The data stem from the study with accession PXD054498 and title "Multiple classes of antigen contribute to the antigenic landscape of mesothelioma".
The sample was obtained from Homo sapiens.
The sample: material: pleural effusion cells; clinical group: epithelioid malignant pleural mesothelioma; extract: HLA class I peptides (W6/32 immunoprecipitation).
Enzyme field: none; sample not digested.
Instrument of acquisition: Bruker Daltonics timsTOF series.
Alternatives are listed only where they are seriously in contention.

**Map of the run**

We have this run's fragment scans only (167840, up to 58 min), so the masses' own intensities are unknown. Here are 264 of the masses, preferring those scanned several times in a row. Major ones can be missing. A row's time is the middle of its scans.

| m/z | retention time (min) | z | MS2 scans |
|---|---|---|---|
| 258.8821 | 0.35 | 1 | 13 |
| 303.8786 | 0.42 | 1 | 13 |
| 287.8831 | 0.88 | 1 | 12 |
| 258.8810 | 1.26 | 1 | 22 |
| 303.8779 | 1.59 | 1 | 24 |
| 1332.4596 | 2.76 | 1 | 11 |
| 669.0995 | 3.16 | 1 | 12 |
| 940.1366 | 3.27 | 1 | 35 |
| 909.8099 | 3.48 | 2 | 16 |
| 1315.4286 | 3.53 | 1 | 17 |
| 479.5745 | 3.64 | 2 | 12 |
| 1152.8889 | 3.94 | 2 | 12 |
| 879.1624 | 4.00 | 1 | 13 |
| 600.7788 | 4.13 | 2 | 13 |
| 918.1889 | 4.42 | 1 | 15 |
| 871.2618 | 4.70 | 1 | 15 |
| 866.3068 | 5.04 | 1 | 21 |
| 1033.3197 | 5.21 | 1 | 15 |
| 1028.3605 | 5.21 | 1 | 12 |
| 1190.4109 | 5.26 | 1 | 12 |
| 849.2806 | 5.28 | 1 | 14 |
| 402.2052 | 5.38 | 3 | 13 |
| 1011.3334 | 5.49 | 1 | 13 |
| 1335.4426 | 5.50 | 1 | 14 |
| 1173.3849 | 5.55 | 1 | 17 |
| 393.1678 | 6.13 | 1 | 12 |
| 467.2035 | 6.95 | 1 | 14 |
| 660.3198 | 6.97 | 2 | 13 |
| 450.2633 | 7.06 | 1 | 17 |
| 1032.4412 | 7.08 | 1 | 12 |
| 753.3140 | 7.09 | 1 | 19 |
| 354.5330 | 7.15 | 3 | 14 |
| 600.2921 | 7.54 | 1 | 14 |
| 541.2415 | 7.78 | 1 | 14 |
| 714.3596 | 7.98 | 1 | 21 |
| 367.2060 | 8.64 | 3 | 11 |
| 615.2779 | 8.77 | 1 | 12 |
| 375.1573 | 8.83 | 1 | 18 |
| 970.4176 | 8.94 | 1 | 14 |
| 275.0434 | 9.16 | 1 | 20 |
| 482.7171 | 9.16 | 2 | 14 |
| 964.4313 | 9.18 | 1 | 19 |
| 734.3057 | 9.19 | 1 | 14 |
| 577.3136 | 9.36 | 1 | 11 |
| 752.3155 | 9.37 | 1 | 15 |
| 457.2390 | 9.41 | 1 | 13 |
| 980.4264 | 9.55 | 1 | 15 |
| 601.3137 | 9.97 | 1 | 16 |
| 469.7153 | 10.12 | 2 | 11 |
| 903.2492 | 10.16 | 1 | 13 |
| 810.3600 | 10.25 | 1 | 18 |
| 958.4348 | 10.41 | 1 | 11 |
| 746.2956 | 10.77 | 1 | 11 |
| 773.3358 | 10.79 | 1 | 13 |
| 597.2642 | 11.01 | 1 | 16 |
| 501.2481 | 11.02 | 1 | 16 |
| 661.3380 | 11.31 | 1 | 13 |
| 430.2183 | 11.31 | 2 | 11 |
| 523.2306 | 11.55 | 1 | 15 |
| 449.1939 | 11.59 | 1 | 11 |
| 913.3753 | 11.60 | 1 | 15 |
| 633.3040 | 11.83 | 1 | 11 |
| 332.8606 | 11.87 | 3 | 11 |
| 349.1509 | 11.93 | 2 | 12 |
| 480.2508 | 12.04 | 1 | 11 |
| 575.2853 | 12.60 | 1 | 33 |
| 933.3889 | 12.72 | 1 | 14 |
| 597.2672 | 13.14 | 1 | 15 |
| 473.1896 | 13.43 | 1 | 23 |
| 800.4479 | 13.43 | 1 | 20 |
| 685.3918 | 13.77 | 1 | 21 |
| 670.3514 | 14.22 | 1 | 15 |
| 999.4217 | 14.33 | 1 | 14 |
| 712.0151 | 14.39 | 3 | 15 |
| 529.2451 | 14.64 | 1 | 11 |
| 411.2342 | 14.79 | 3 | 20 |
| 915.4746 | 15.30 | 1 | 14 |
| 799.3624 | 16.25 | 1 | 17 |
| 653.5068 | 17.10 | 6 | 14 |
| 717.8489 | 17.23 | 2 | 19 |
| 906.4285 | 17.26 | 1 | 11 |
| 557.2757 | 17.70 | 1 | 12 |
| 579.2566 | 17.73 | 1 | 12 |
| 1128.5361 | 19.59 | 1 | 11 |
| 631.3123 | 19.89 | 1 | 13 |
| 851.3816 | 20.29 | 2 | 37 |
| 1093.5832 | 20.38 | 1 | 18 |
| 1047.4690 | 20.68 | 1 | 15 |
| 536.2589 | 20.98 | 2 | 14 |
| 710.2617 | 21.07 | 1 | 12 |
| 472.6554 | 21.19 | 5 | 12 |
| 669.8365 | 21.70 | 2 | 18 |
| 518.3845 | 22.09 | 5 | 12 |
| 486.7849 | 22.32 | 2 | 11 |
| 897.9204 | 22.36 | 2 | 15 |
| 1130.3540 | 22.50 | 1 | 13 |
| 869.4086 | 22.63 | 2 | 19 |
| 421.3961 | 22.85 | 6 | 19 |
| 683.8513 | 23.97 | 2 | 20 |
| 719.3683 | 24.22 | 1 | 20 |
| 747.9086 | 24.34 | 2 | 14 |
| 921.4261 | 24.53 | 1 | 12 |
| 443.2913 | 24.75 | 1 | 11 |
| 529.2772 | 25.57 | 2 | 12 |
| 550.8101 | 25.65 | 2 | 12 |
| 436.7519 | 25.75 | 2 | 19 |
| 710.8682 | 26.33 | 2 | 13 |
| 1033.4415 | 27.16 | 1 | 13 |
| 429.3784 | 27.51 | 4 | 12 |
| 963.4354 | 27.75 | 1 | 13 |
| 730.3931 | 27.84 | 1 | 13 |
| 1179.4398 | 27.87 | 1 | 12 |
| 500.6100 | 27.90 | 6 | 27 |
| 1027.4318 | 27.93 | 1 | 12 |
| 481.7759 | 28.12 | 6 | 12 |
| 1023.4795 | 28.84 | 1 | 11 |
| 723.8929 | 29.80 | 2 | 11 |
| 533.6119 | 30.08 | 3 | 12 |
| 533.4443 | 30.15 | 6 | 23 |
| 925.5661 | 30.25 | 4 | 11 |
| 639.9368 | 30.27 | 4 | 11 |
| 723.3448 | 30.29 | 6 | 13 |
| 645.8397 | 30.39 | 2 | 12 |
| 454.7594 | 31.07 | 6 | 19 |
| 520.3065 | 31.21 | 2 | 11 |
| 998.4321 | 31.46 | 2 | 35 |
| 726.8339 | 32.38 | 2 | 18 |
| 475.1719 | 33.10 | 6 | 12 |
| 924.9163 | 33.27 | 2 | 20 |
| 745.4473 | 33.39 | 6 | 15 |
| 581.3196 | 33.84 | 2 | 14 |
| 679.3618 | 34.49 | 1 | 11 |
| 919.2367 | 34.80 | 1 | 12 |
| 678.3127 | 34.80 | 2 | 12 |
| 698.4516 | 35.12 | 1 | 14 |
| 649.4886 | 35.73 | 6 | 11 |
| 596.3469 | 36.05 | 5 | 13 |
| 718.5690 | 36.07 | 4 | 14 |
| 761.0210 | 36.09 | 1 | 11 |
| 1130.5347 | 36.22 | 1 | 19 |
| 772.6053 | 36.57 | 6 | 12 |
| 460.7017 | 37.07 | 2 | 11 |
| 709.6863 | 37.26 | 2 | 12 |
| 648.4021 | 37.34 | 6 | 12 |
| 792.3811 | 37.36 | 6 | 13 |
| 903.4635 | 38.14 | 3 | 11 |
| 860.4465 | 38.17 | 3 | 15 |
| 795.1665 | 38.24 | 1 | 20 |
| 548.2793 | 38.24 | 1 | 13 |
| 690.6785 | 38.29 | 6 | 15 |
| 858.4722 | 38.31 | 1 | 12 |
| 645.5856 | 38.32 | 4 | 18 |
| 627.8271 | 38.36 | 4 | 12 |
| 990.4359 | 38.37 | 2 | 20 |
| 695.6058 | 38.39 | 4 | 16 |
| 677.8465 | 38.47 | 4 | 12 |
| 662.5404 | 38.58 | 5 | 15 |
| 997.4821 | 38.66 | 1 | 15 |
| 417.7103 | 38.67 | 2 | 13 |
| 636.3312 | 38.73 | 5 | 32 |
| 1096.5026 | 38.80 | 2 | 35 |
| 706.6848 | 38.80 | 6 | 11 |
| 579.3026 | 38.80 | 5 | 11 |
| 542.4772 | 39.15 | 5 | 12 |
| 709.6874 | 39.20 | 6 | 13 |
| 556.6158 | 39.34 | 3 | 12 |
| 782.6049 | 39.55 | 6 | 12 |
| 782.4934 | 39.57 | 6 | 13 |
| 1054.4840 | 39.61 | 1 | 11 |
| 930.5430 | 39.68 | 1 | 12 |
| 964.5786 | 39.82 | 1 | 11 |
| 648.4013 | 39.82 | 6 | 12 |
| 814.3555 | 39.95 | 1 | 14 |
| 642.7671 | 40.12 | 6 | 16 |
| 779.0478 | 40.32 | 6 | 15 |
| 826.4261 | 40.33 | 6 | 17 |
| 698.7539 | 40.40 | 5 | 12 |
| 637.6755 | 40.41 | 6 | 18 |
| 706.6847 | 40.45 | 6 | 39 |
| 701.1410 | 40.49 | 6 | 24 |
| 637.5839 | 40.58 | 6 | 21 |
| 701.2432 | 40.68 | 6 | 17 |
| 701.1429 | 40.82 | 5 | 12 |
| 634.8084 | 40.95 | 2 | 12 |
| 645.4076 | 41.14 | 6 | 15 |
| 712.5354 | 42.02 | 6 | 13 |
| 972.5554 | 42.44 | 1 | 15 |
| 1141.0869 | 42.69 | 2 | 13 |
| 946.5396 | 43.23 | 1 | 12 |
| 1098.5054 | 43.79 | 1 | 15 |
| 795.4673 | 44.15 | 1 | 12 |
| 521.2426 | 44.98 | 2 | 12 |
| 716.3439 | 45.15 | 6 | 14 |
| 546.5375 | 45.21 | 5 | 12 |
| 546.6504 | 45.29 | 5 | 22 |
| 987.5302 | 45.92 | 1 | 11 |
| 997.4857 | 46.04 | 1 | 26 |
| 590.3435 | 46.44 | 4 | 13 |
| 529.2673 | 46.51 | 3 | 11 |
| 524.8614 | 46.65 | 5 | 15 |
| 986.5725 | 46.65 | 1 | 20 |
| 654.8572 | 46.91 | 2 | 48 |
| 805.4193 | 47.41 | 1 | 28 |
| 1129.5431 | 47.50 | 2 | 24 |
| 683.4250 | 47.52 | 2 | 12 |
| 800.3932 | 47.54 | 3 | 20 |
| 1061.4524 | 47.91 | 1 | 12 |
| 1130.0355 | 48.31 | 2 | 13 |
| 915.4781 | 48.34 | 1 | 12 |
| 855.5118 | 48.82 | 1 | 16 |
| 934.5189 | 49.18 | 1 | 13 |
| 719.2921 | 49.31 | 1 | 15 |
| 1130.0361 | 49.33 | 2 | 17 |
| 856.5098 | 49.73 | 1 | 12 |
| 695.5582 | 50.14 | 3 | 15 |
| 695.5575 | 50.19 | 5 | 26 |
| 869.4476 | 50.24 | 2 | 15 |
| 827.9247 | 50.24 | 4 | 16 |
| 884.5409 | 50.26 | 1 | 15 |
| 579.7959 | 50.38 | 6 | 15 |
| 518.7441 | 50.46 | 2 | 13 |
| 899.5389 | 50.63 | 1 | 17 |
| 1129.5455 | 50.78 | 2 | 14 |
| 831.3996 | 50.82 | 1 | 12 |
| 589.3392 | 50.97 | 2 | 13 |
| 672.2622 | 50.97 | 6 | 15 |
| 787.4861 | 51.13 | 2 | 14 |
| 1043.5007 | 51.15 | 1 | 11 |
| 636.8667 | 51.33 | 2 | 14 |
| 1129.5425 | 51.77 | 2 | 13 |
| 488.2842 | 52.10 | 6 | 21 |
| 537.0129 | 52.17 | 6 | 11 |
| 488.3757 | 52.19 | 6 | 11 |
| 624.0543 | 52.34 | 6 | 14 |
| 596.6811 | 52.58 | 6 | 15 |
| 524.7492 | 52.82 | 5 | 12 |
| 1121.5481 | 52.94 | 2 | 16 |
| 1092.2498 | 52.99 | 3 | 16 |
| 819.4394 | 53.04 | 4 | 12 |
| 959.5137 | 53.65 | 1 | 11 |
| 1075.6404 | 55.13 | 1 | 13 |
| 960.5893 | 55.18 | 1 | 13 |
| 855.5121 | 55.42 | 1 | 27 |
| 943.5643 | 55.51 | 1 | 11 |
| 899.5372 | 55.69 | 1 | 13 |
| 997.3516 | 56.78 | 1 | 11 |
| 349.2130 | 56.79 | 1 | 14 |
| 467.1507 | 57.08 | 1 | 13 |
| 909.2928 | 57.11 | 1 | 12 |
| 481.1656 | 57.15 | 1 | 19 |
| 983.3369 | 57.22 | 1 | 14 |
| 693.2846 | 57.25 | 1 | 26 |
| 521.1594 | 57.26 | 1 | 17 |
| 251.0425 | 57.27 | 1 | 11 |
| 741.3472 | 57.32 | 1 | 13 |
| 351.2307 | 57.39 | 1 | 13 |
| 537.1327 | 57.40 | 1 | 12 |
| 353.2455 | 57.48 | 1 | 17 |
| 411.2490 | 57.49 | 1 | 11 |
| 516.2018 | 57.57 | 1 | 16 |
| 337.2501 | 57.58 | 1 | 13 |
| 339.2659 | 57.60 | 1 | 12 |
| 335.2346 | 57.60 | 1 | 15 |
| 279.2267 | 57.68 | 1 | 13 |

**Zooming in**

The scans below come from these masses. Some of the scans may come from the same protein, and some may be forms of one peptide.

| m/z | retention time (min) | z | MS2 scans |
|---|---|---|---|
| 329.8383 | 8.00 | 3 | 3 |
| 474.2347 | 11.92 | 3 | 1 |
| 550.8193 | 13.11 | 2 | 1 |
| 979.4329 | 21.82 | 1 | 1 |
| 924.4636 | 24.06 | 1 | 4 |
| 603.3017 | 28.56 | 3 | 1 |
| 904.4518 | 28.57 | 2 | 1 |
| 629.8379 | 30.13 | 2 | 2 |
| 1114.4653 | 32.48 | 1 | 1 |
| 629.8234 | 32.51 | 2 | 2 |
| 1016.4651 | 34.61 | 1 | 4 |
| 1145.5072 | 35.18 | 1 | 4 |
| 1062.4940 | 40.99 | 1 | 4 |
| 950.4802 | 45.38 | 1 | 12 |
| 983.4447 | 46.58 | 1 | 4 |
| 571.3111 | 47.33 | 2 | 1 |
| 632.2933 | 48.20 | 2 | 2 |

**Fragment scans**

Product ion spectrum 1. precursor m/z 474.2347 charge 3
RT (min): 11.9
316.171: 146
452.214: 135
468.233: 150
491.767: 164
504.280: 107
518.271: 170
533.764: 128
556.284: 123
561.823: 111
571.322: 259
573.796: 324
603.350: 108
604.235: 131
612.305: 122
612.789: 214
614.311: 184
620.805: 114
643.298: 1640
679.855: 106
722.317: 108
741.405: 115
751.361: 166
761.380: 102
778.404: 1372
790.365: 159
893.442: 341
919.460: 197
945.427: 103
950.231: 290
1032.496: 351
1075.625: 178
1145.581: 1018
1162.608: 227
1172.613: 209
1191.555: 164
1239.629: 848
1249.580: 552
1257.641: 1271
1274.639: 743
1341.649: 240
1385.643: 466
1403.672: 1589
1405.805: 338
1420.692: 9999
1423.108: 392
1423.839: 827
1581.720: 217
Suggested sequence: EELRDFHRRY (strong)
Peak annotations: 316.171: y4 2+ | 468.233: p-H2O 3+ | 614.311: y4-NH3 | 643.298: b5 | 761.380: y5-NH3 | 778.404: y5 | 790.365: b6 | 1032.496: y7-NH3 | 1145.581: y8-NH3 | 1162.608: y8 | 1239.629: b9 | 1274.639: y9-NH3 | 1420.692: p

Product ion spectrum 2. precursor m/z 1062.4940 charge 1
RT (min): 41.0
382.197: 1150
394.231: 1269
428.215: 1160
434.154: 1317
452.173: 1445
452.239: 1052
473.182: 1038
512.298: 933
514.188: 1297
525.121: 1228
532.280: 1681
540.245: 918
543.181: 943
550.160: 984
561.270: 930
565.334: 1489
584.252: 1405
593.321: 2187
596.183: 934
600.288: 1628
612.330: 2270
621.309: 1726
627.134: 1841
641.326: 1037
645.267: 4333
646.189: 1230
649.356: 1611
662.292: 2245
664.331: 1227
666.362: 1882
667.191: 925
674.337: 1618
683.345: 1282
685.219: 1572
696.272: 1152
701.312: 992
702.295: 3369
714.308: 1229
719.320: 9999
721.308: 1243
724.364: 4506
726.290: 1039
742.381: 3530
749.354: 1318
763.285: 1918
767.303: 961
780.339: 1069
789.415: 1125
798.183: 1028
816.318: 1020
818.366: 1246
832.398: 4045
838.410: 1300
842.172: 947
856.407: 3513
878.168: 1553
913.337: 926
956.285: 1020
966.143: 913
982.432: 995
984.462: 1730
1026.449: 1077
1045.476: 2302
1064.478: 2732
Suggested sequence: ETIGPLMNGM (very strong)
Peak annotations: 434.154: y4-H2O | 452.173: y4 | 593.321: b6-H2O | 645.267: y6-NH3 | 662.292: y6 | 702.295: y7-NH3 | 719.320: y7 | 724.364: b7-H2O | 742.381: b7 | 832.398: y8 | 838.410: b8-H2O | 856.407: b8 | 1045.476: p-NH3

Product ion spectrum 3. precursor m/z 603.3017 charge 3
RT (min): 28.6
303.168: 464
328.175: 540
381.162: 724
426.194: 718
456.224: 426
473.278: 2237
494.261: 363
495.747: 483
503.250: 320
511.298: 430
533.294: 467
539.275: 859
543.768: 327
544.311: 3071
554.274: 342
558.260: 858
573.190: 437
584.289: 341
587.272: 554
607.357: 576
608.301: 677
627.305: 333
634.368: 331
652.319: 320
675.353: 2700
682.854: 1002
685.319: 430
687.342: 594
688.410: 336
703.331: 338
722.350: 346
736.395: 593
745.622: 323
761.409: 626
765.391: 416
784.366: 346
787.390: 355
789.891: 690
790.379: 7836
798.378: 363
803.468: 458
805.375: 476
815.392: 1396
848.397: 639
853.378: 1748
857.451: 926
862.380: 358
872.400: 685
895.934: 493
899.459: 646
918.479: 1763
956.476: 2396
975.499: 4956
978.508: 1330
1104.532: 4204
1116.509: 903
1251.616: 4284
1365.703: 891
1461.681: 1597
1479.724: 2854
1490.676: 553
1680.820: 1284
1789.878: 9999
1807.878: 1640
Suggested sequence: QTVDLFEGKDMAAVQR (very strong)
Peak annotations: 303.168: y2 | 426.194: b4-H2O | 473.278: y4 | 539.275: b5-H2O | 543.768: y10-H2O 2+ | 544.311: y5 | 558.260: b10-H2O 2+ | 675.353: y6 | 682.854: y12 2+ | 687.342: b6-NH3 | 789.891: y14 2+ | 790.379: y7 | 815.392: b7-H2O | 872.400: b8-H2O | 918.479: y8 | 975.499: y9 | 1104.532: y10 | 1116.509: b10-NH3 | 1251.616: y11 | 1461.681: y13-H2O | 1479.724: y13 | 1807.878: p

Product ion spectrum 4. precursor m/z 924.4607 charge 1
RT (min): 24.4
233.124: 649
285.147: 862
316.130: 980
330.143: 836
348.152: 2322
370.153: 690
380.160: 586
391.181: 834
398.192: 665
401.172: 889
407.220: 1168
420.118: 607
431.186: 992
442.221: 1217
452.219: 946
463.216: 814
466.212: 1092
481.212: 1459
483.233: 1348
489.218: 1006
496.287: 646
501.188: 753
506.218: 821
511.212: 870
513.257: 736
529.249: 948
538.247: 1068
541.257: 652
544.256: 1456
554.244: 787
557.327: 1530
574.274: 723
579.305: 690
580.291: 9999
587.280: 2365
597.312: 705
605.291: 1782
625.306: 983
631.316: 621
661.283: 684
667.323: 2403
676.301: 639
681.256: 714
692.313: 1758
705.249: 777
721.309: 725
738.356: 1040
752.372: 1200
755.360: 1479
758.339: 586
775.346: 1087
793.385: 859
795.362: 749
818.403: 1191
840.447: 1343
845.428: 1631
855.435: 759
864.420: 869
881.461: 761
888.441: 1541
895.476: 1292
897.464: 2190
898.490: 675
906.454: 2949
Suggested sequence: SVASPYSTI (very strong)
Peak annotations: 330.143: internal-SPY-H2O | 348.152: internal-SPY | 442.221: b5 | 483.233: y4 | 580.291: y5 | 587.280: b6-H2O | 605.291: b6 | 667.323: y6 | 692.313: b7 | 738.356: y7 | 775.346: b8-H2O | 793.385: b8 | 906.454: p-H2O

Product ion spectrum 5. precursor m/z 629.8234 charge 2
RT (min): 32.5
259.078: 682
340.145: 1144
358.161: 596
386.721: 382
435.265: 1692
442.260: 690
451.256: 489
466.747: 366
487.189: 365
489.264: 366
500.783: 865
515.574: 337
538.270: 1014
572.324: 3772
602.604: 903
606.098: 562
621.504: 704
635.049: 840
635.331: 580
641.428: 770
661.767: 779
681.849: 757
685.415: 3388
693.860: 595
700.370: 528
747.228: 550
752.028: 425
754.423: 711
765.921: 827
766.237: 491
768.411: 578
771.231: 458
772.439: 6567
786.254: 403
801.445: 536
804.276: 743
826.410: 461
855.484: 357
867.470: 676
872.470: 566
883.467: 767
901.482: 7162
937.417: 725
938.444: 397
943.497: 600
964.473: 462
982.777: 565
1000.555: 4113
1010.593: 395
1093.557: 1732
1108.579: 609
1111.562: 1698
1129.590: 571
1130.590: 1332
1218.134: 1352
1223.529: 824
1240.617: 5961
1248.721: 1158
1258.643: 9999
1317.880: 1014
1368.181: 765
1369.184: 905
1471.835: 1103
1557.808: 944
Suggested sequence: EEVESLHLRF (very strong)
Peak annotations: 340.145: b3-H2O | 358.161: b3 | 386.721: y6 2+ | 435.265: y3 | 451.256: y7 2+ | 487.189: b4 | 500.783: y8 2+ | 538.270: b9-H2O 2+ | 572.324: y4 | 685.415: y5 | 754.423: y6-H2O | 772.439: y6 | 883.467: y7-H2O | 901.482: y7 | 1000.555: y8 | 1093.557: b9 | 1111.562: y9-H2O | 1129.590: y9 | 1258.643: p

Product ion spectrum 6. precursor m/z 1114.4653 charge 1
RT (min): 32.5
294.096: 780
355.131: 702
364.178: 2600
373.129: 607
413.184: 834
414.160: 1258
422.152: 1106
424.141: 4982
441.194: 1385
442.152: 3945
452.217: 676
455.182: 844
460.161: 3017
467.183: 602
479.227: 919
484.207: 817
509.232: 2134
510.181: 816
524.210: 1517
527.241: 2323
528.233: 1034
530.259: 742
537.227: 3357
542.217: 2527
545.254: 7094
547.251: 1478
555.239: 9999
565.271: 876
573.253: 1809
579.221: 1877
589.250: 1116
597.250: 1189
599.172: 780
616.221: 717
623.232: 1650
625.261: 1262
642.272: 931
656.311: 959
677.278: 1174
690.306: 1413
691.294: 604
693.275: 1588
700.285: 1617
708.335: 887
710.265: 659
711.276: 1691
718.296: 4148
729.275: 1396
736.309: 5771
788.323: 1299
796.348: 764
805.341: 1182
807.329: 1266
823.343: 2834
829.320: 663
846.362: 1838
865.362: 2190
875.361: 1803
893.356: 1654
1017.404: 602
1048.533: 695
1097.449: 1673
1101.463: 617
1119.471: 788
Suggested sequence: EENSIYSSW (very strong)
Peak annotations: 364.178: internal-SIY | 373.129: b3 | 442.152: b4-H2O | 460.161: b4 | 524.210: y4-H2O | 542.217: y4 | 545.254: a5 | 555.239: b5-H2O | 573.253: b5 | 718.296: b6-H2O | 736.309: b6 | 805.341: b7-H2O | 823.343: b7 | 893.356: b8-NH3 | 1097.449: p-NH3

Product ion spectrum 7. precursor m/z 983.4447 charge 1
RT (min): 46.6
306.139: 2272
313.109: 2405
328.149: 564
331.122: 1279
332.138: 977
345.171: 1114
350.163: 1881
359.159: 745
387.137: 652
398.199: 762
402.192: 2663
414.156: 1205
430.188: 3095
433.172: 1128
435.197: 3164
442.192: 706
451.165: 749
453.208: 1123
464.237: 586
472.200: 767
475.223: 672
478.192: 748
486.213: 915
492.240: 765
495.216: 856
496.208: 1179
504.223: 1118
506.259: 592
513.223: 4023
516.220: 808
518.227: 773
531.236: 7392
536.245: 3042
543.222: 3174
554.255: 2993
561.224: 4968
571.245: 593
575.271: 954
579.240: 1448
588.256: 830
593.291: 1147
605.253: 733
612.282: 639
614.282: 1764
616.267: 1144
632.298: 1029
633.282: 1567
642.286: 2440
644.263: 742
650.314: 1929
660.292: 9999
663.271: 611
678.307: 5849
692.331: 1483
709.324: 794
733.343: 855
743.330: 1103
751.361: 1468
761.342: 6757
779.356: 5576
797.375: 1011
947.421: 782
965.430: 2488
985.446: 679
Suggested sequence: DASGVTFTW (very strong)
Peak annotations: 306.139: y2 | 313.109: b4-H2O | 331.122: b4 | 345.171: internal-SGVT | 350.163: internal-TFT | 402.192: a5 | 430.188: b5 | 435.197: y3-H2O | 453.208: y3 | 513.223: b6-H2O | 531.236: b6 | 536.245: y4-H2O | 554.255: y4 | 650.314: a7 | 660.292: b7-H2O | 678.307: b7 | 692.331: y6-H2O | 751.361: a8 | 761.342: b8-H2O | 779.356: b8 | 797.375: y7 | 965.430: p-H2O

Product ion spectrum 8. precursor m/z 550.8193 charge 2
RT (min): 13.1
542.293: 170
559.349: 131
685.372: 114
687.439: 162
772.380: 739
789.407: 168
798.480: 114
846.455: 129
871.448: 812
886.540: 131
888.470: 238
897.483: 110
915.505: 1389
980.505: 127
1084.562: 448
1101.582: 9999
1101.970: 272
Suggested sequence: ITAQQILKW (strong); or KGLDGAKKAVGG (very weak)
More than one peptide fits the precursor and some of the fragments.
Peak annotations for the first candidate: 542.293: b5 | 559.349: y4 | 687.439: y5 | 798.480: y6-NH3 | 886.540: y7

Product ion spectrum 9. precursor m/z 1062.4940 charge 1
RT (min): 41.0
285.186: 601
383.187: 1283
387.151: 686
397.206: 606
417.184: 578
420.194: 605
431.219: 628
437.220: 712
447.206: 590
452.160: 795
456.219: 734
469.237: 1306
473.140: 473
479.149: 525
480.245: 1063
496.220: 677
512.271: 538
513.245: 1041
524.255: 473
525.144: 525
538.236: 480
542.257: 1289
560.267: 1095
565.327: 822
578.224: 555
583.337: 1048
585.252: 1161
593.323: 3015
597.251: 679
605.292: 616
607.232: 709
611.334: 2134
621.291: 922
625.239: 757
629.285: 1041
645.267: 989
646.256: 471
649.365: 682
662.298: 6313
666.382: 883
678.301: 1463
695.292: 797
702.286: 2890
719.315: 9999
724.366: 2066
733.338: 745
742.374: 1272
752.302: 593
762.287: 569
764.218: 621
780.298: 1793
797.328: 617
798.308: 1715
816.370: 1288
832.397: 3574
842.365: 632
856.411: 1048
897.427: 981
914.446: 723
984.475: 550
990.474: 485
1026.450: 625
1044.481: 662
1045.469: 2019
Same precursor as scan 2 and at about the same time. The peaks in common include that scan's b7, b8, y6, y7 and y8.
Suggested sequence: ETIGPLMNGM (very strong)
Peak annotations: 452.160: y4 | 456.219: internal-PLMN | 480.245: b5-H2O | 513.245: internal-PLMNG | 583.337: a6 | 593.323: b6-H2O | 611.334: b6 | 645.267: y6-NH3 | 662.298: y6 | 702.286: y7-NH3 | 719.315: y7 | 724.366: b7-H2O | 742.374: b7 | 832.397: y8 | 856.411: b8 | 1044.481: p-H2O | 1045.469: p-NH3

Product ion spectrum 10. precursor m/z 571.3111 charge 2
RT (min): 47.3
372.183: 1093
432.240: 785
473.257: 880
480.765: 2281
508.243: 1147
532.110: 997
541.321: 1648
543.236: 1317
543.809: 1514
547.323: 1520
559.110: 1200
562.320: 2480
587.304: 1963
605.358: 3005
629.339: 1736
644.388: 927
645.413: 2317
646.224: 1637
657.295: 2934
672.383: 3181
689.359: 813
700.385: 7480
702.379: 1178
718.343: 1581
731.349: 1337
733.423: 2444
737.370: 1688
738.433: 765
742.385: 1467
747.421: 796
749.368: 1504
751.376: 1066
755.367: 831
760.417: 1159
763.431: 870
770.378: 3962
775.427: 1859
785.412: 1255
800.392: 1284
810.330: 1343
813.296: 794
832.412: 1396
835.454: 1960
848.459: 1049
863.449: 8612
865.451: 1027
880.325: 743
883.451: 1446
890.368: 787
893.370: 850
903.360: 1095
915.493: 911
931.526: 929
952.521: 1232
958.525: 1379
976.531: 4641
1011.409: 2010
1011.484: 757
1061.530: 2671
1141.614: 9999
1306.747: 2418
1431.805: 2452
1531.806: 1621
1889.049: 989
Suggested sequence: no peptide assigned

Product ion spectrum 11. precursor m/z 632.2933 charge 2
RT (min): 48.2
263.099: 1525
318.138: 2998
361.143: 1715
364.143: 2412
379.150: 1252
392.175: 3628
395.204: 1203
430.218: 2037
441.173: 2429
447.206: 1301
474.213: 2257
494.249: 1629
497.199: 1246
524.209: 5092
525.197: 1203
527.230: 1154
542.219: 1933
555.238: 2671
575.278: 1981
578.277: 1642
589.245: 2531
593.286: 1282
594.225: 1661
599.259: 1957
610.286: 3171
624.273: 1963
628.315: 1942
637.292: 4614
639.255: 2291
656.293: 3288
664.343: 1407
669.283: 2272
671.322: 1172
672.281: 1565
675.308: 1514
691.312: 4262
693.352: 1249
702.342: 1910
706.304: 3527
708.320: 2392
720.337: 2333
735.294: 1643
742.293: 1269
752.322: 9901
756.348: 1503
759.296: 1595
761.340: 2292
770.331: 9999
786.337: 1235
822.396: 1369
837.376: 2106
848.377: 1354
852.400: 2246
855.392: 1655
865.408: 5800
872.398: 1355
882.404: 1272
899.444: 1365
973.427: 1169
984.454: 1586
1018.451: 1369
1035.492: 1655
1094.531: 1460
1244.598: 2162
Suggested sequence: DLYYNTITNF (very strong)
Peak annotations: 263.099: y2-NH3 | 361.143: internal-YNT-H2O | 364.143: y3-NH3 | 379.150: internal-YNT | 392.175: b3 | 430.218: internal-NTIT | 441.173: internal-YYN | 494.249: y4 | 542.219: internal-YYNT | 555.238: b4 | 578.277: y5-NH3 | 669.283: b5 | 691.312: y6-H2O | 752.322: b6-H2O | 770.331: b6 | 855.392: y7-NH3 | 865.408: b7-H2O | 872.398: y7 | 984.454: b8 | 1018.451: y8-NH3 | 1035.492: y8

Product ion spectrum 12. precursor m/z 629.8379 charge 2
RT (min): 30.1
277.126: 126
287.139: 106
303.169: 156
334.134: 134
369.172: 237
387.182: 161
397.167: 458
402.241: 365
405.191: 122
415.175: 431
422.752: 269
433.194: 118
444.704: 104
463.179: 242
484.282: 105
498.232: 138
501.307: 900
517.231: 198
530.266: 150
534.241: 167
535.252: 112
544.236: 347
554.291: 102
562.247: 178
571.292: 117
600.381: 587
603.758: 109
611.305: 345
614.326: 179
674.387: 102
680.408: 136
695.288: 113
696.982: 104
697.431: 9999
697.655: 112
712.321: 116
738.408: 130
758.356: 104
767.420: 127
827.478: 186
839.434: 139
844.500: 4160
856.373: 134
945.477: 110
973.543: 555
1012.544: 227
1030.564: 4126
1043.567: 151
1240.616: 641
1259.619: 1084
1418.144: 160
Suggested sequence: EVGEFPVVVQR (very strong)
Peak annotations: 303.169: y2 | 334.134: internal-GEF | 387.182: a4 | 397.167: b4-H2O | 402.241: y3 | 415.175: b4 | 422.752: y7 2+ | 484.282: y4-NH3 | 501.307: y4 | 544.236: b5-H2O | 562.247: b5 | 600.381: y5 | 680.408: y6-NH3 | 697.431: y6 | 758.356: b7 | 827.478: y7-NH3 | 839.434: b8-H2O | 844.500: y7 | 973.543: y8 | 1012.544: y9-H2O | 1030.564: y9

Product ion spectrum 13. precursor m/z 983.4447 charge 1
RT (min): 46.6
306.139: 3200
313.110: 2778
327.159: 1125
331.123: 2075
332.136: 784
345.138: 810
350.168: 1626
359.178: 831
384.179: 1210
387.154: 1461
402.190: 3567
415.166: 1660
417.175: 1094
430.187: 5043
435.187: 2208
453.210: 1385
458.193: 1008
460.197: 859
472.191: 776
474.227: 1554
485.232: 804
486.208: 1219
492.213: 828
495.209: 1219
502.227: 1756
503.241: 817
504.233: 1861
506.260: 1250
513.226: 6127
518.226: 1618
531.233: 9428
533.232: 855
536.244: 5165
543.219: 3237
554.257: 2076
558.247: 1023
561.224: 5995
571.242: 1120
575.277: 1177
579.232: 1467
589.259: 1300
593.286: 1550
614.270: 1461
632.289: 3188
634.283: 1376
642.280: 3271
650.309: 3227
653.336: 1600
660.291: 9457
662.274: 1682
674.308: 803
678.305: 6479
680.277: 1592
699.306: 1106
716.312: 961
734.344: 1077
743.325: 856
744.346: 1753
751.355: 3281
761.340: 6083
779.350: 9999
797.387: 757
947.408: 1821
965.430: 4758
Same precursor as scan 7 and at about the same time. Recurring here: scan 7's b5, b6, b7, b8, y2, y3, y4 and y7.
Suggested sequence: DASGVTFTW (very strong)
Peak annotations: 306.139: y2 | 313.110: b4-H2O | 331.123: b4 | 350.168: internal-TFT | 402.190: a5 | 430.187: b5 | 453.210: y3 | 503.241: a6 | 513.226: b6-H2O | 531.233: b6 | 536.244: y4-H2O | 554.257: y4 | 650.309: a7 | 653.336: y5 | 660.291: b7-H2O | 678.305: b7 | 751.355: a8 | 761.340: b8-H2O | 779.350: b8 | 797.387: y7 | 965.430: p-H2O

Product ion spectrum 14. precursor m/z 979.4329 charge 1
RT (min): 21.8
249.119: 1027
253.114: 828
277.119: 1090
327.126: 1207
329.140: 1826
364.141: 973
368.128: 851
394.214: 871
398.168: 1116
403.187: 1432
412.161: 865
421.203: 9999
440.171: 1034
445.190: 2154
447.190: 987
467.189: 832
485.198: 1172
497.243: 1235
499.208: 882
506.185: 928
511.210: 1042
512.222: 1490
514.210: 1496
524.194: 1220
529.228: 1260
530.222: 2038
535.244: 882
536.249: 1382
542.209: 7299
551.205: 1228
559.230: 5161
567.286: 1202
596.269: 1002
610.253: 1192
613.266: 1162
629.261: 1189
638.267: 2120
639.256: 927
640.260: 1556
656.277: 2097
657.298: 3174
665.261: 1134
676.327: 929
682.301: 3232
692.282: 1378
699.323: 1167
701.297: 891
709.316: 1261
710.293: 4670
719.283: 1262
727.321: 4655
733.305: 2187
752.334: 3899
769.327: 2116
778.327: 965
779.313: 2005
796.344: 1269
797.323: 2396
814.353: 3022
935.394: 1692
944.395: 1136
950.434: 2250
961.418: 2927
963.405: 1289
Suggested sequence: TEVDNPASF (very strong)
Peak annotations: 253.114: y2 | 327.126: internal-DNP | 329.140: internal-VDN | 398.168: internal-DNPA | 403.187: y4-H2O | 421.203: y4 | 445.190: b4 | 535.244: y5 | 542.209: b5-NH3 | 559.230: b5 | 638.267: b6-H2O | 639.256: b6-NH3 | 656.277: b6 | 699.323: a7 | 709.316: b7-H2O | 710.293: b7-NH3 | 727.321: b7 | 796.344: b8-H2O | 797.323: b8-NH3 | 814.353: b8 | 961.418: p-H2O

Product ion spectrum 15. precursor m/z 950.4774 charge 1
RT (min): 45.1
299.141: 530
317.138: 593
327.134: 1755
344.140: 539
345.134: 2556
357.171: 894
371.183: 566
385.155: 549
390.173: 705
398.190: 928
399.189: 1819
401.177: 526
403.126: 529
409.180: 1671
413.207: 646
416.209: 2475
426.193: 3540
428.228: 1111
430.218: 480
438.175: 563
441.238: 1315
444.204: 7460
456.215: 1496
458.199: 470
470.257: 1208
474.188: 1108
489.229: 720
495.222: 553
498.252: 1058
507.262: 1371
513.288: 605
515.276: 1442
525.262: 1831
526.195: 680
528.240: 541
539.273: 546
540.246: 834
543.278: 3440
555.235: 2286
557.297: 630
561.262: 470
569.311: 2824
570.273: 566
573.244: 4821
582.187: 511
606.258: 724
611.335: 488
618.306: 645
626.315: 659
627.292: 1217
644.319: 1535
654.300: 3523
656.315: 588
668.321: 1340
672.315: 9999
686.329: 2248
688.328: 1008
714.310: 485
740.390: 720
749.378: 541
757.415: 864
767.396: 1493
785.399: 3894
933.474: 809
Suggested sequence: SEGAVVEIF (very strong)
Peak annotations: 317.138: a4 | 327.134: b4-H2O | 345.134: b4 | 357.171: internal-EGAV | 416.209: a5 | 426.193: b5-H2O | 444.204: b5 | 507.262: y4 | 515.276: a6 | 525.262: b6-H2O | 543.278: b6 | 644.319: a7 | 654.300: b7-H2O | 672.315: b7 | 767.396: b8-H2O | 785.399: b8 | 933.474: p-NH3

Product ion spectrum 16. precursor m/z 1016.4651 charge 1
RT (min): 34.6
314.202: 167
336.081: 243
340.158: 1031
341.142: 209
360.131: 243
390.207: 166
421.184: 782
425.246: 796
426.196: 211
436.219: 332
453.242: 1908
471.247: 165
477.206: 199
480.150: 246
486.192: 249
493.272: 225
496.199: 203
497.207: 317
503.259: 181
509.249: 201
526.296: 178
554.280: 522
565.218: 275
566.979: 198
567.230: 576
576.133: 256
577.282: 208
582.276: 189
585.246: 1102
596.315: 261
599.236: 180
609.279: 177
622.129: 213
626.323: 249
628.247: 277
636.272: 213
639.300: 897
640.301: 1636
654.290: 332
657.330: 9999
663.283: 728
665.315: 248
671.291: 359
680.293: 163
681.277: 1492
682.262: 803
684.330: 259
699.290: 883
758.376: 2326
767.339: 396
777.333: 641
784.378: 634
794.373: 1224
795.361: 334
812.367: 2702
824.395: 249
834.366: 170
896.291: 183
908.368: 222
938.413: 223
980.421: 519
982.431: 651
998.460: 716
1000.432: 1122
Suggested sequence: EETPGANLW (very strong)
Peak annotations: 340.158: internal-PGAN | 360.131: b3 | 453.242: internal-PGANL | 496.199: b5-H2O | 503.259: y4 | 567.230: b6-H2O | 585.246: b6 | 640.301: y6-NH3 | 657.330: y6 | 671.291: a7 | 681.277: b7-H2O | 682.262: b7-NH3 | 699.290: b7 | 758.376: y7 | 784.378: a8 | 794.373: b8-H2O | 812.367: b8 | 998.460: p-H2O

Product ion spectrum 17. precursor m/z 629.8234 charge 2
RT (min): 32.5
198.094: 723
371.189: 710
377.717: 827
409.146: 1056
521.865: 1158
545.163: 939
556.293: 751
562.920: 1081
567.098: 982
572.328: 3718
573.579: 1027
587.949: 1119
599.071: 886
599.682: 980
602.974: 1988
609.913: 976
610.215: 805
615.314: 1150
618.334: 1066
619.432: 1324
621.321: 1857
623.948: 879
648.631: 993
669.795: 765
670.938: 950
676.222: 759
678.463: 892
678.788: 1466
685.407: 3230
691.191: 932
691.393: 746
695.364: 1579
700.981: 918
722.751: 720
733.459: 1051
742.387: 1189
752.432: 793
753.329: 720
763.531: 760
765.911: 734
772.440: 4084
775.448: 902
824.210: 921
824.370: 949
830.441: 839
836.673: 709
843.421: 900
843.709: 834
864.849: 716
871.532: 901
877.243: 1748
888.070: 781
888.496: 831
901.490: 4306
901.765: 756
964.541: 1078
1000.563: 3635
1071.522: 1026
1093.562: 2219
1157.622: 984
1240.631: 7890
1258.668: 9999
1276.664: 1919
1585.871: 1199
Same precursor as scan 5 and at about the same time. Shared peaks include that scan's b9, y4, y5, y6, y7 and y8.
Suggested sequence: EEVESLHLRF (very strong)
Peak annotations: 377.717: y6-H2O 2+ | 556.293: y9-H2O 2+ | 572.328: y4 | 621.321: p-NH3 2+ | 685.407: y5 | 772.440: y6 | 824.370: b7 | 901.490: y7 | 1000.563: y8 | 1093.562: b9

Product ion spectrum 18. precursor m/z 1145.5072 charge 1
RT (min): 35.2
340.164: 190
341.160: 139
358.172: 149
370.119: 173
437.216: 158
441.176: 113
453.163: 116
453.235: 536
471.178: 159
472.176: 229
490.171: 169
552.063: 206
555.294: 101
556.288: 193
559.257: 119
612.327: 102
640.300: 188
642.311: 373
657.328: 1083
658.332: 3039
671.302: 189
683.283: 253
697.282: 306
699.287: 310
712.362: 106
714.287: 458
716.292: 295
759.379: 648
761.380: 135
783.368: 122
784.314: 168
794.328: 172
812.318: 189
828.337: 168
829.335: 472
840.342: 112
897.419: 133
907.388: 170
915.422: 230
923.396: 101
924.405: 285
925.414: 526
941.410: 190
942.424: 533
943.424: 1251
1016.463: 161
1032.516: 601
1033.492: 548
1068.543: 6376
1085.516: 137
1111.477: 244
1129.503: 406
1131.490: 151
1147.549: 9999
Against scan 16, this peptide measures about 129.04 Da heavier. The peaks in common include scan 16's y6. Shifted by that mass: that scan's b6 to 714.287 (b7 here), b7 to 828.337 (b8 here), b8 to 941.410 (b9 here).
Suggested sequence: EEETPGANLW (strong)
Peak annotations: 640.300: y6-NH3 | 657.328: y6 | 714.287: b7 | 828.337: b8 | 923.396: b9-H2O | 941.410: b9 | 1016.463: y9

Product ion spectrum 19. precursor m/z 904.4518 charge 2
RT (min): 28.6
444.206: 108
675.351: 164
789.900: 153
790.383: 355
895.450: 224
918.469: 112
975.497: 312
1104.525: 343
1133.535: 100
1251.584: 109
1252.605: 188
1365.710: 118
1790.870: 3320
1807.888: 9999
The same neutral mass as scan 3, in a different charge state and at about the same time. Recurring here: that scan's y6, y7, y8, y9, y10 and y14 2+.
Suggested sequence: QTVDLFEGKDMAAVQR (strong)
Peak annotations: 444.206: b4 | 675.351: y6 | 789.900: y14 2+ | 790.383: y7 | 895.450: p-H2O 2+ | 918.469: y8 | 975.497: y9 | 1104.525: y10 | 1133.535: b10 | 1251.584: y11 | 1807.888: p

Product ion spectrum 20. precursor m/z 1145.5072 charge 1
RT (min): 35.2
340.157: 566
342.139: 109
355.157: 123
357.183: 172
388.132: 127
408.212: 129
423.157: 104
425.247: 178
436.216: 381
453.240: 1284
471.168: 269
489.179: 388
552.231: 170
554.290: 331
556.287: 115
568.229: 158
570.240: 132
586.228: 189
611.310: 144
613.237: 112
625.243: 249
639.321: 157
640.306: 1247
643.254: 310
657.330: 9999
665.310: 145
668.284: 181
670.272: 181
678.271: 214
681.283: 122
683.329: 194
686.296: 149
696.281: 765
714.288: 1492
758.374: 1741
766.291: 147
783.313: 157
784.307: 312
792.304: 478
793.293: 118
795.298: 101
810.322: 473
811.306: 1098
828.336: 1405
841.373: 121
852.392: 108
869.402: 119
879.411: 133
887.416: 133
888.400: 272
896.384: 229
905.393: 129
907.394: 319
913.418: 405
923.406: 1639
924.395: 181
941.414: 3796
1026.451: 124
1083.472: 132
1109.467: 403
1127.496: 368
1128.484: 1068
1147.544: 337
Same precursor as scan 18 and at about the same time. Recurring here: scan 18's b7, b8, b9 and y6.
Suggested sequence: EEETPGANLW (very strong)
Peak annotations: 340.157: internal-PGAN | 388.132: b3 | 453.240: internal-PGANL | 489.179: b4 | 586.228: b5 | 625.243: b6-H2O | 640.306: y6-NH3 | 643.254: b6 | 657.330: y6 | 686.296: a7 | 696.281: b7-H2O | 714.288: b7 | 758.374: y7 | 810.322: b8-H2O | 811.306: b8-NH3 | 828.336: b8 | 869.402: y8-H2O | 887.416: y8 | 913.418: a9 | 923.406: b9-H2O | 924.395: b9-NH3 | 941.414: b9 | 1127.496: p-H2O | 1128.484: p-NH3

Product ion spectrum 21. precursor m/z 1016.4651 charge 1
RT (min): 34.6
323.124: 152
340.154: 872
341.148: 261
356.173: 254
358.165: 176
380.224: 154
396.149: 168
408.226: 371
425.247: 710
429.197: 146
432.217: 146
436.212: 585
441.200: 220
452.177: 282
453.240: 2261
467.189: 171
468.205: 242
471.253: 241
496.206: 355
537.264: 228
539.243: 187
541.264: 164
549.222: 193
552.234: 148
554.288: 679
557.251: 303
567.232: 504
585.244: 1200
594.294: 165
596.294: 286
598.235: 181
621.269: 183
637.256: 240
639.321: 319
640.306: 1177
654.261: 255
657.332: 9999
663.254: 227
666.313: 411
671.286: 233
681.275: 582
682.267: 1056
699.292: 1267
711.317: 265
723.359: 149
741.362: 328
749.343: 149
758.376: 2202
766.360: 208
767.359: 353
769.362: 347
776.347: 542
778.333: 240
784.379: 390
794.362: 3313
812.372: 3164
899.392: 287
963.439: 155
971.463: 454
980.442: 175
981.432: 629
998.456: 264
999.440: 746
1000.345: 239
Same precursor as scan 16 and at about the same time. Recurring here: scan 16's b6, b7, b8, y6 and y7.
Suggested sequence: EETPGANLW (very strong)
Peak annotations: 340.154: internal-PGAN | 432.217: y3 | 453.240: internal-PGANL | 496.206: b5-H2O | 557.251: a6 | 567.232: b6-H2O | 585.244: b6 | 640.306: y6-NH3 | 657.332: y6 | 671.286: a7 | 681.275: b7-H2O | 682.267: b7-NH3 | 699.292: b7 | 741.362: y7-NH3 | 758.376: y7 | 784.379: a8 | 794.362: b8-H2O | 812.372: b8 | 998.456: p-H2O | 999.440: p-NH3

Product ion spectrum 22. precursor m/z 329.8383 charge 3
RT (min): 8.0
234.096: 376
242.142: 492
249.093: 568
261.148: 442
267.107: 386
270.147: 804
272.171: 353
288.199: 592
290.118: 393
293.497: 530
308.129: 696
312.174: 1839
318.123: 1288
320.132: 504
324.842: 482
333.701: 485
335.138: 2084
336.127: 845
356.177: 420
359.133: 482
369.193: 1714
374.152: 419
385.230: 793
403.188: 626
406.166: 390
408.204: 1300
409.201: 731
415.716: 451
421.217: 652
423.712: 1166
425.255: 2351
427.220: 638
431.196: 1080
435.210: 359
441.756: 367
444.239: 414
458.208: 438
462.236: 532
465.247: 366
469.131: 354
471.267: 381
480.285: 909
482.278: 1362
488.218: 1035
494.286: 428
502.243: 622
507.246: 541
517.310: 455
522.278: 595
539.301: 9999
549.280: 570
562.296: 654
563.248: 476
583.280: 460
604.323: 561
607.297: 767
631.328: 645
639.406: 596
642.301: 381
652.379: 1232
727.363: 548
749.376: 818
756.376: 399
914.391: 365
Suggested sequence: (pyro)-QHSLGGHRL (very strong)
Peak annotations: 249.093: b2 | 270.147: y5 2+ | 288.199: y2 | 308.129: a3 | 318.123: b3-H2O | 336.127: b3 | 408.204: internal-GGHR | 409.201: internal-GGHR M+1 | 425.255: y3 | 431.196: b4-H2O | 465.247: y4-NH3 | 482.278: y4 | 488.218: b5-H2O | 522.278: y5-NH3 | 539.301: y5 | 563.248: b6 | 652.379: y6

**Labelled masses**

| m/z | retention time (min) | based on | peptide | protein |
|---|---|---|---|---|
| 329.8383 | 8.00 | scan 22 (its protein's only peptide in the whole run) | (pyro)-QHSLGGHRL | TUT1 (rests on one peptide) |
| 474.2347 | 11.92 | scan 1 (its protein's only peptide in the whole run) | EELRDFHRRY | TRIT1 (rests on one peptide) |
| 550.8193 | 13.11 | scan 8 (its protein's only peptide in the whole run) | ITAQQILKW | SERPINI2 (rests on one peptide) |
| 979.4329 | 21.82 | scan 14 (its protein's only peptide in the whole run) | TEVDNPASF | TMTC4 (rests on one peptide) |
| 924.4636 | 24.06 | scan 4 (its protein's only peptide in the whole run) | SVASPYSTI | LYVE1 (rests on one peptide) |
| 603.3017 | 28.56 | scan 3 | QTVDLFEGKDMAAVQR | TAGLN |
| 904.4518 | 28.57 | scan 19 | QTVDLFEGKDMAAVQR | TAGLN |
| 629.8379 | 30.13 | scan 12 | EVGEFPVVVQR | DOK3 |
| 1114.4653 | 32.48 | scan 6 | EENSIYSSW | DOK3 |
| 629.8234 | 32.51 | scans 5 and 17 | EEVESLHLRF | DNAJC13 |
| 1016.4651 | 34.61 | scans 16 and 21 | EETPGANLW | IGHA1 (or a close relative) |
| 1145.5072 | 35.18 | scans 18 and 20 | EEETPGANLW | IGHA1 (or a close relative) |
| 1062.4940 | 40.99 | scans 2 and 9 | ETIGPLMNGM | DNAJC13 |
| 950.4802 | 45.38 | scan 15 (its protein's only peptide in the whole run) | SEGAVVEIF | TRAV2 (rests on one peptide) |
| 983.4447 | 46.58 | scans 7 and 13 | DASGVTFTW | IGHA1 |
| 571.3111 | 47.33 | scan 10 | unassigned | - |
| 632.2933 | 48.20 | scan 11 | DLYYNTITNF | HLTF |

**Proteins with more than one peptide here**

- Scans 2, 5, 9 and 17: 2 peptides of DnaJ homolog subfamily C member 13 (DNAJC13, O75165). These scans cover residues 352-361 and 2090-2099 of its 2243 residues.
- Scans 6 and 12: 2 peptides of Docking protein 3 (DOK3, Q7L591). These scans cover residues 203-211 and 213-223 of its 496 residues.
- Scans 7, 13, 16, 18, 20 and 21: 3 peptides of Immunoglobulin heavy constant alpha 1 (IGHA1, P01876). These scans cover residues 154-162 and 352-361 of its 398 residues. 2 of the peptides could also come from a close relative.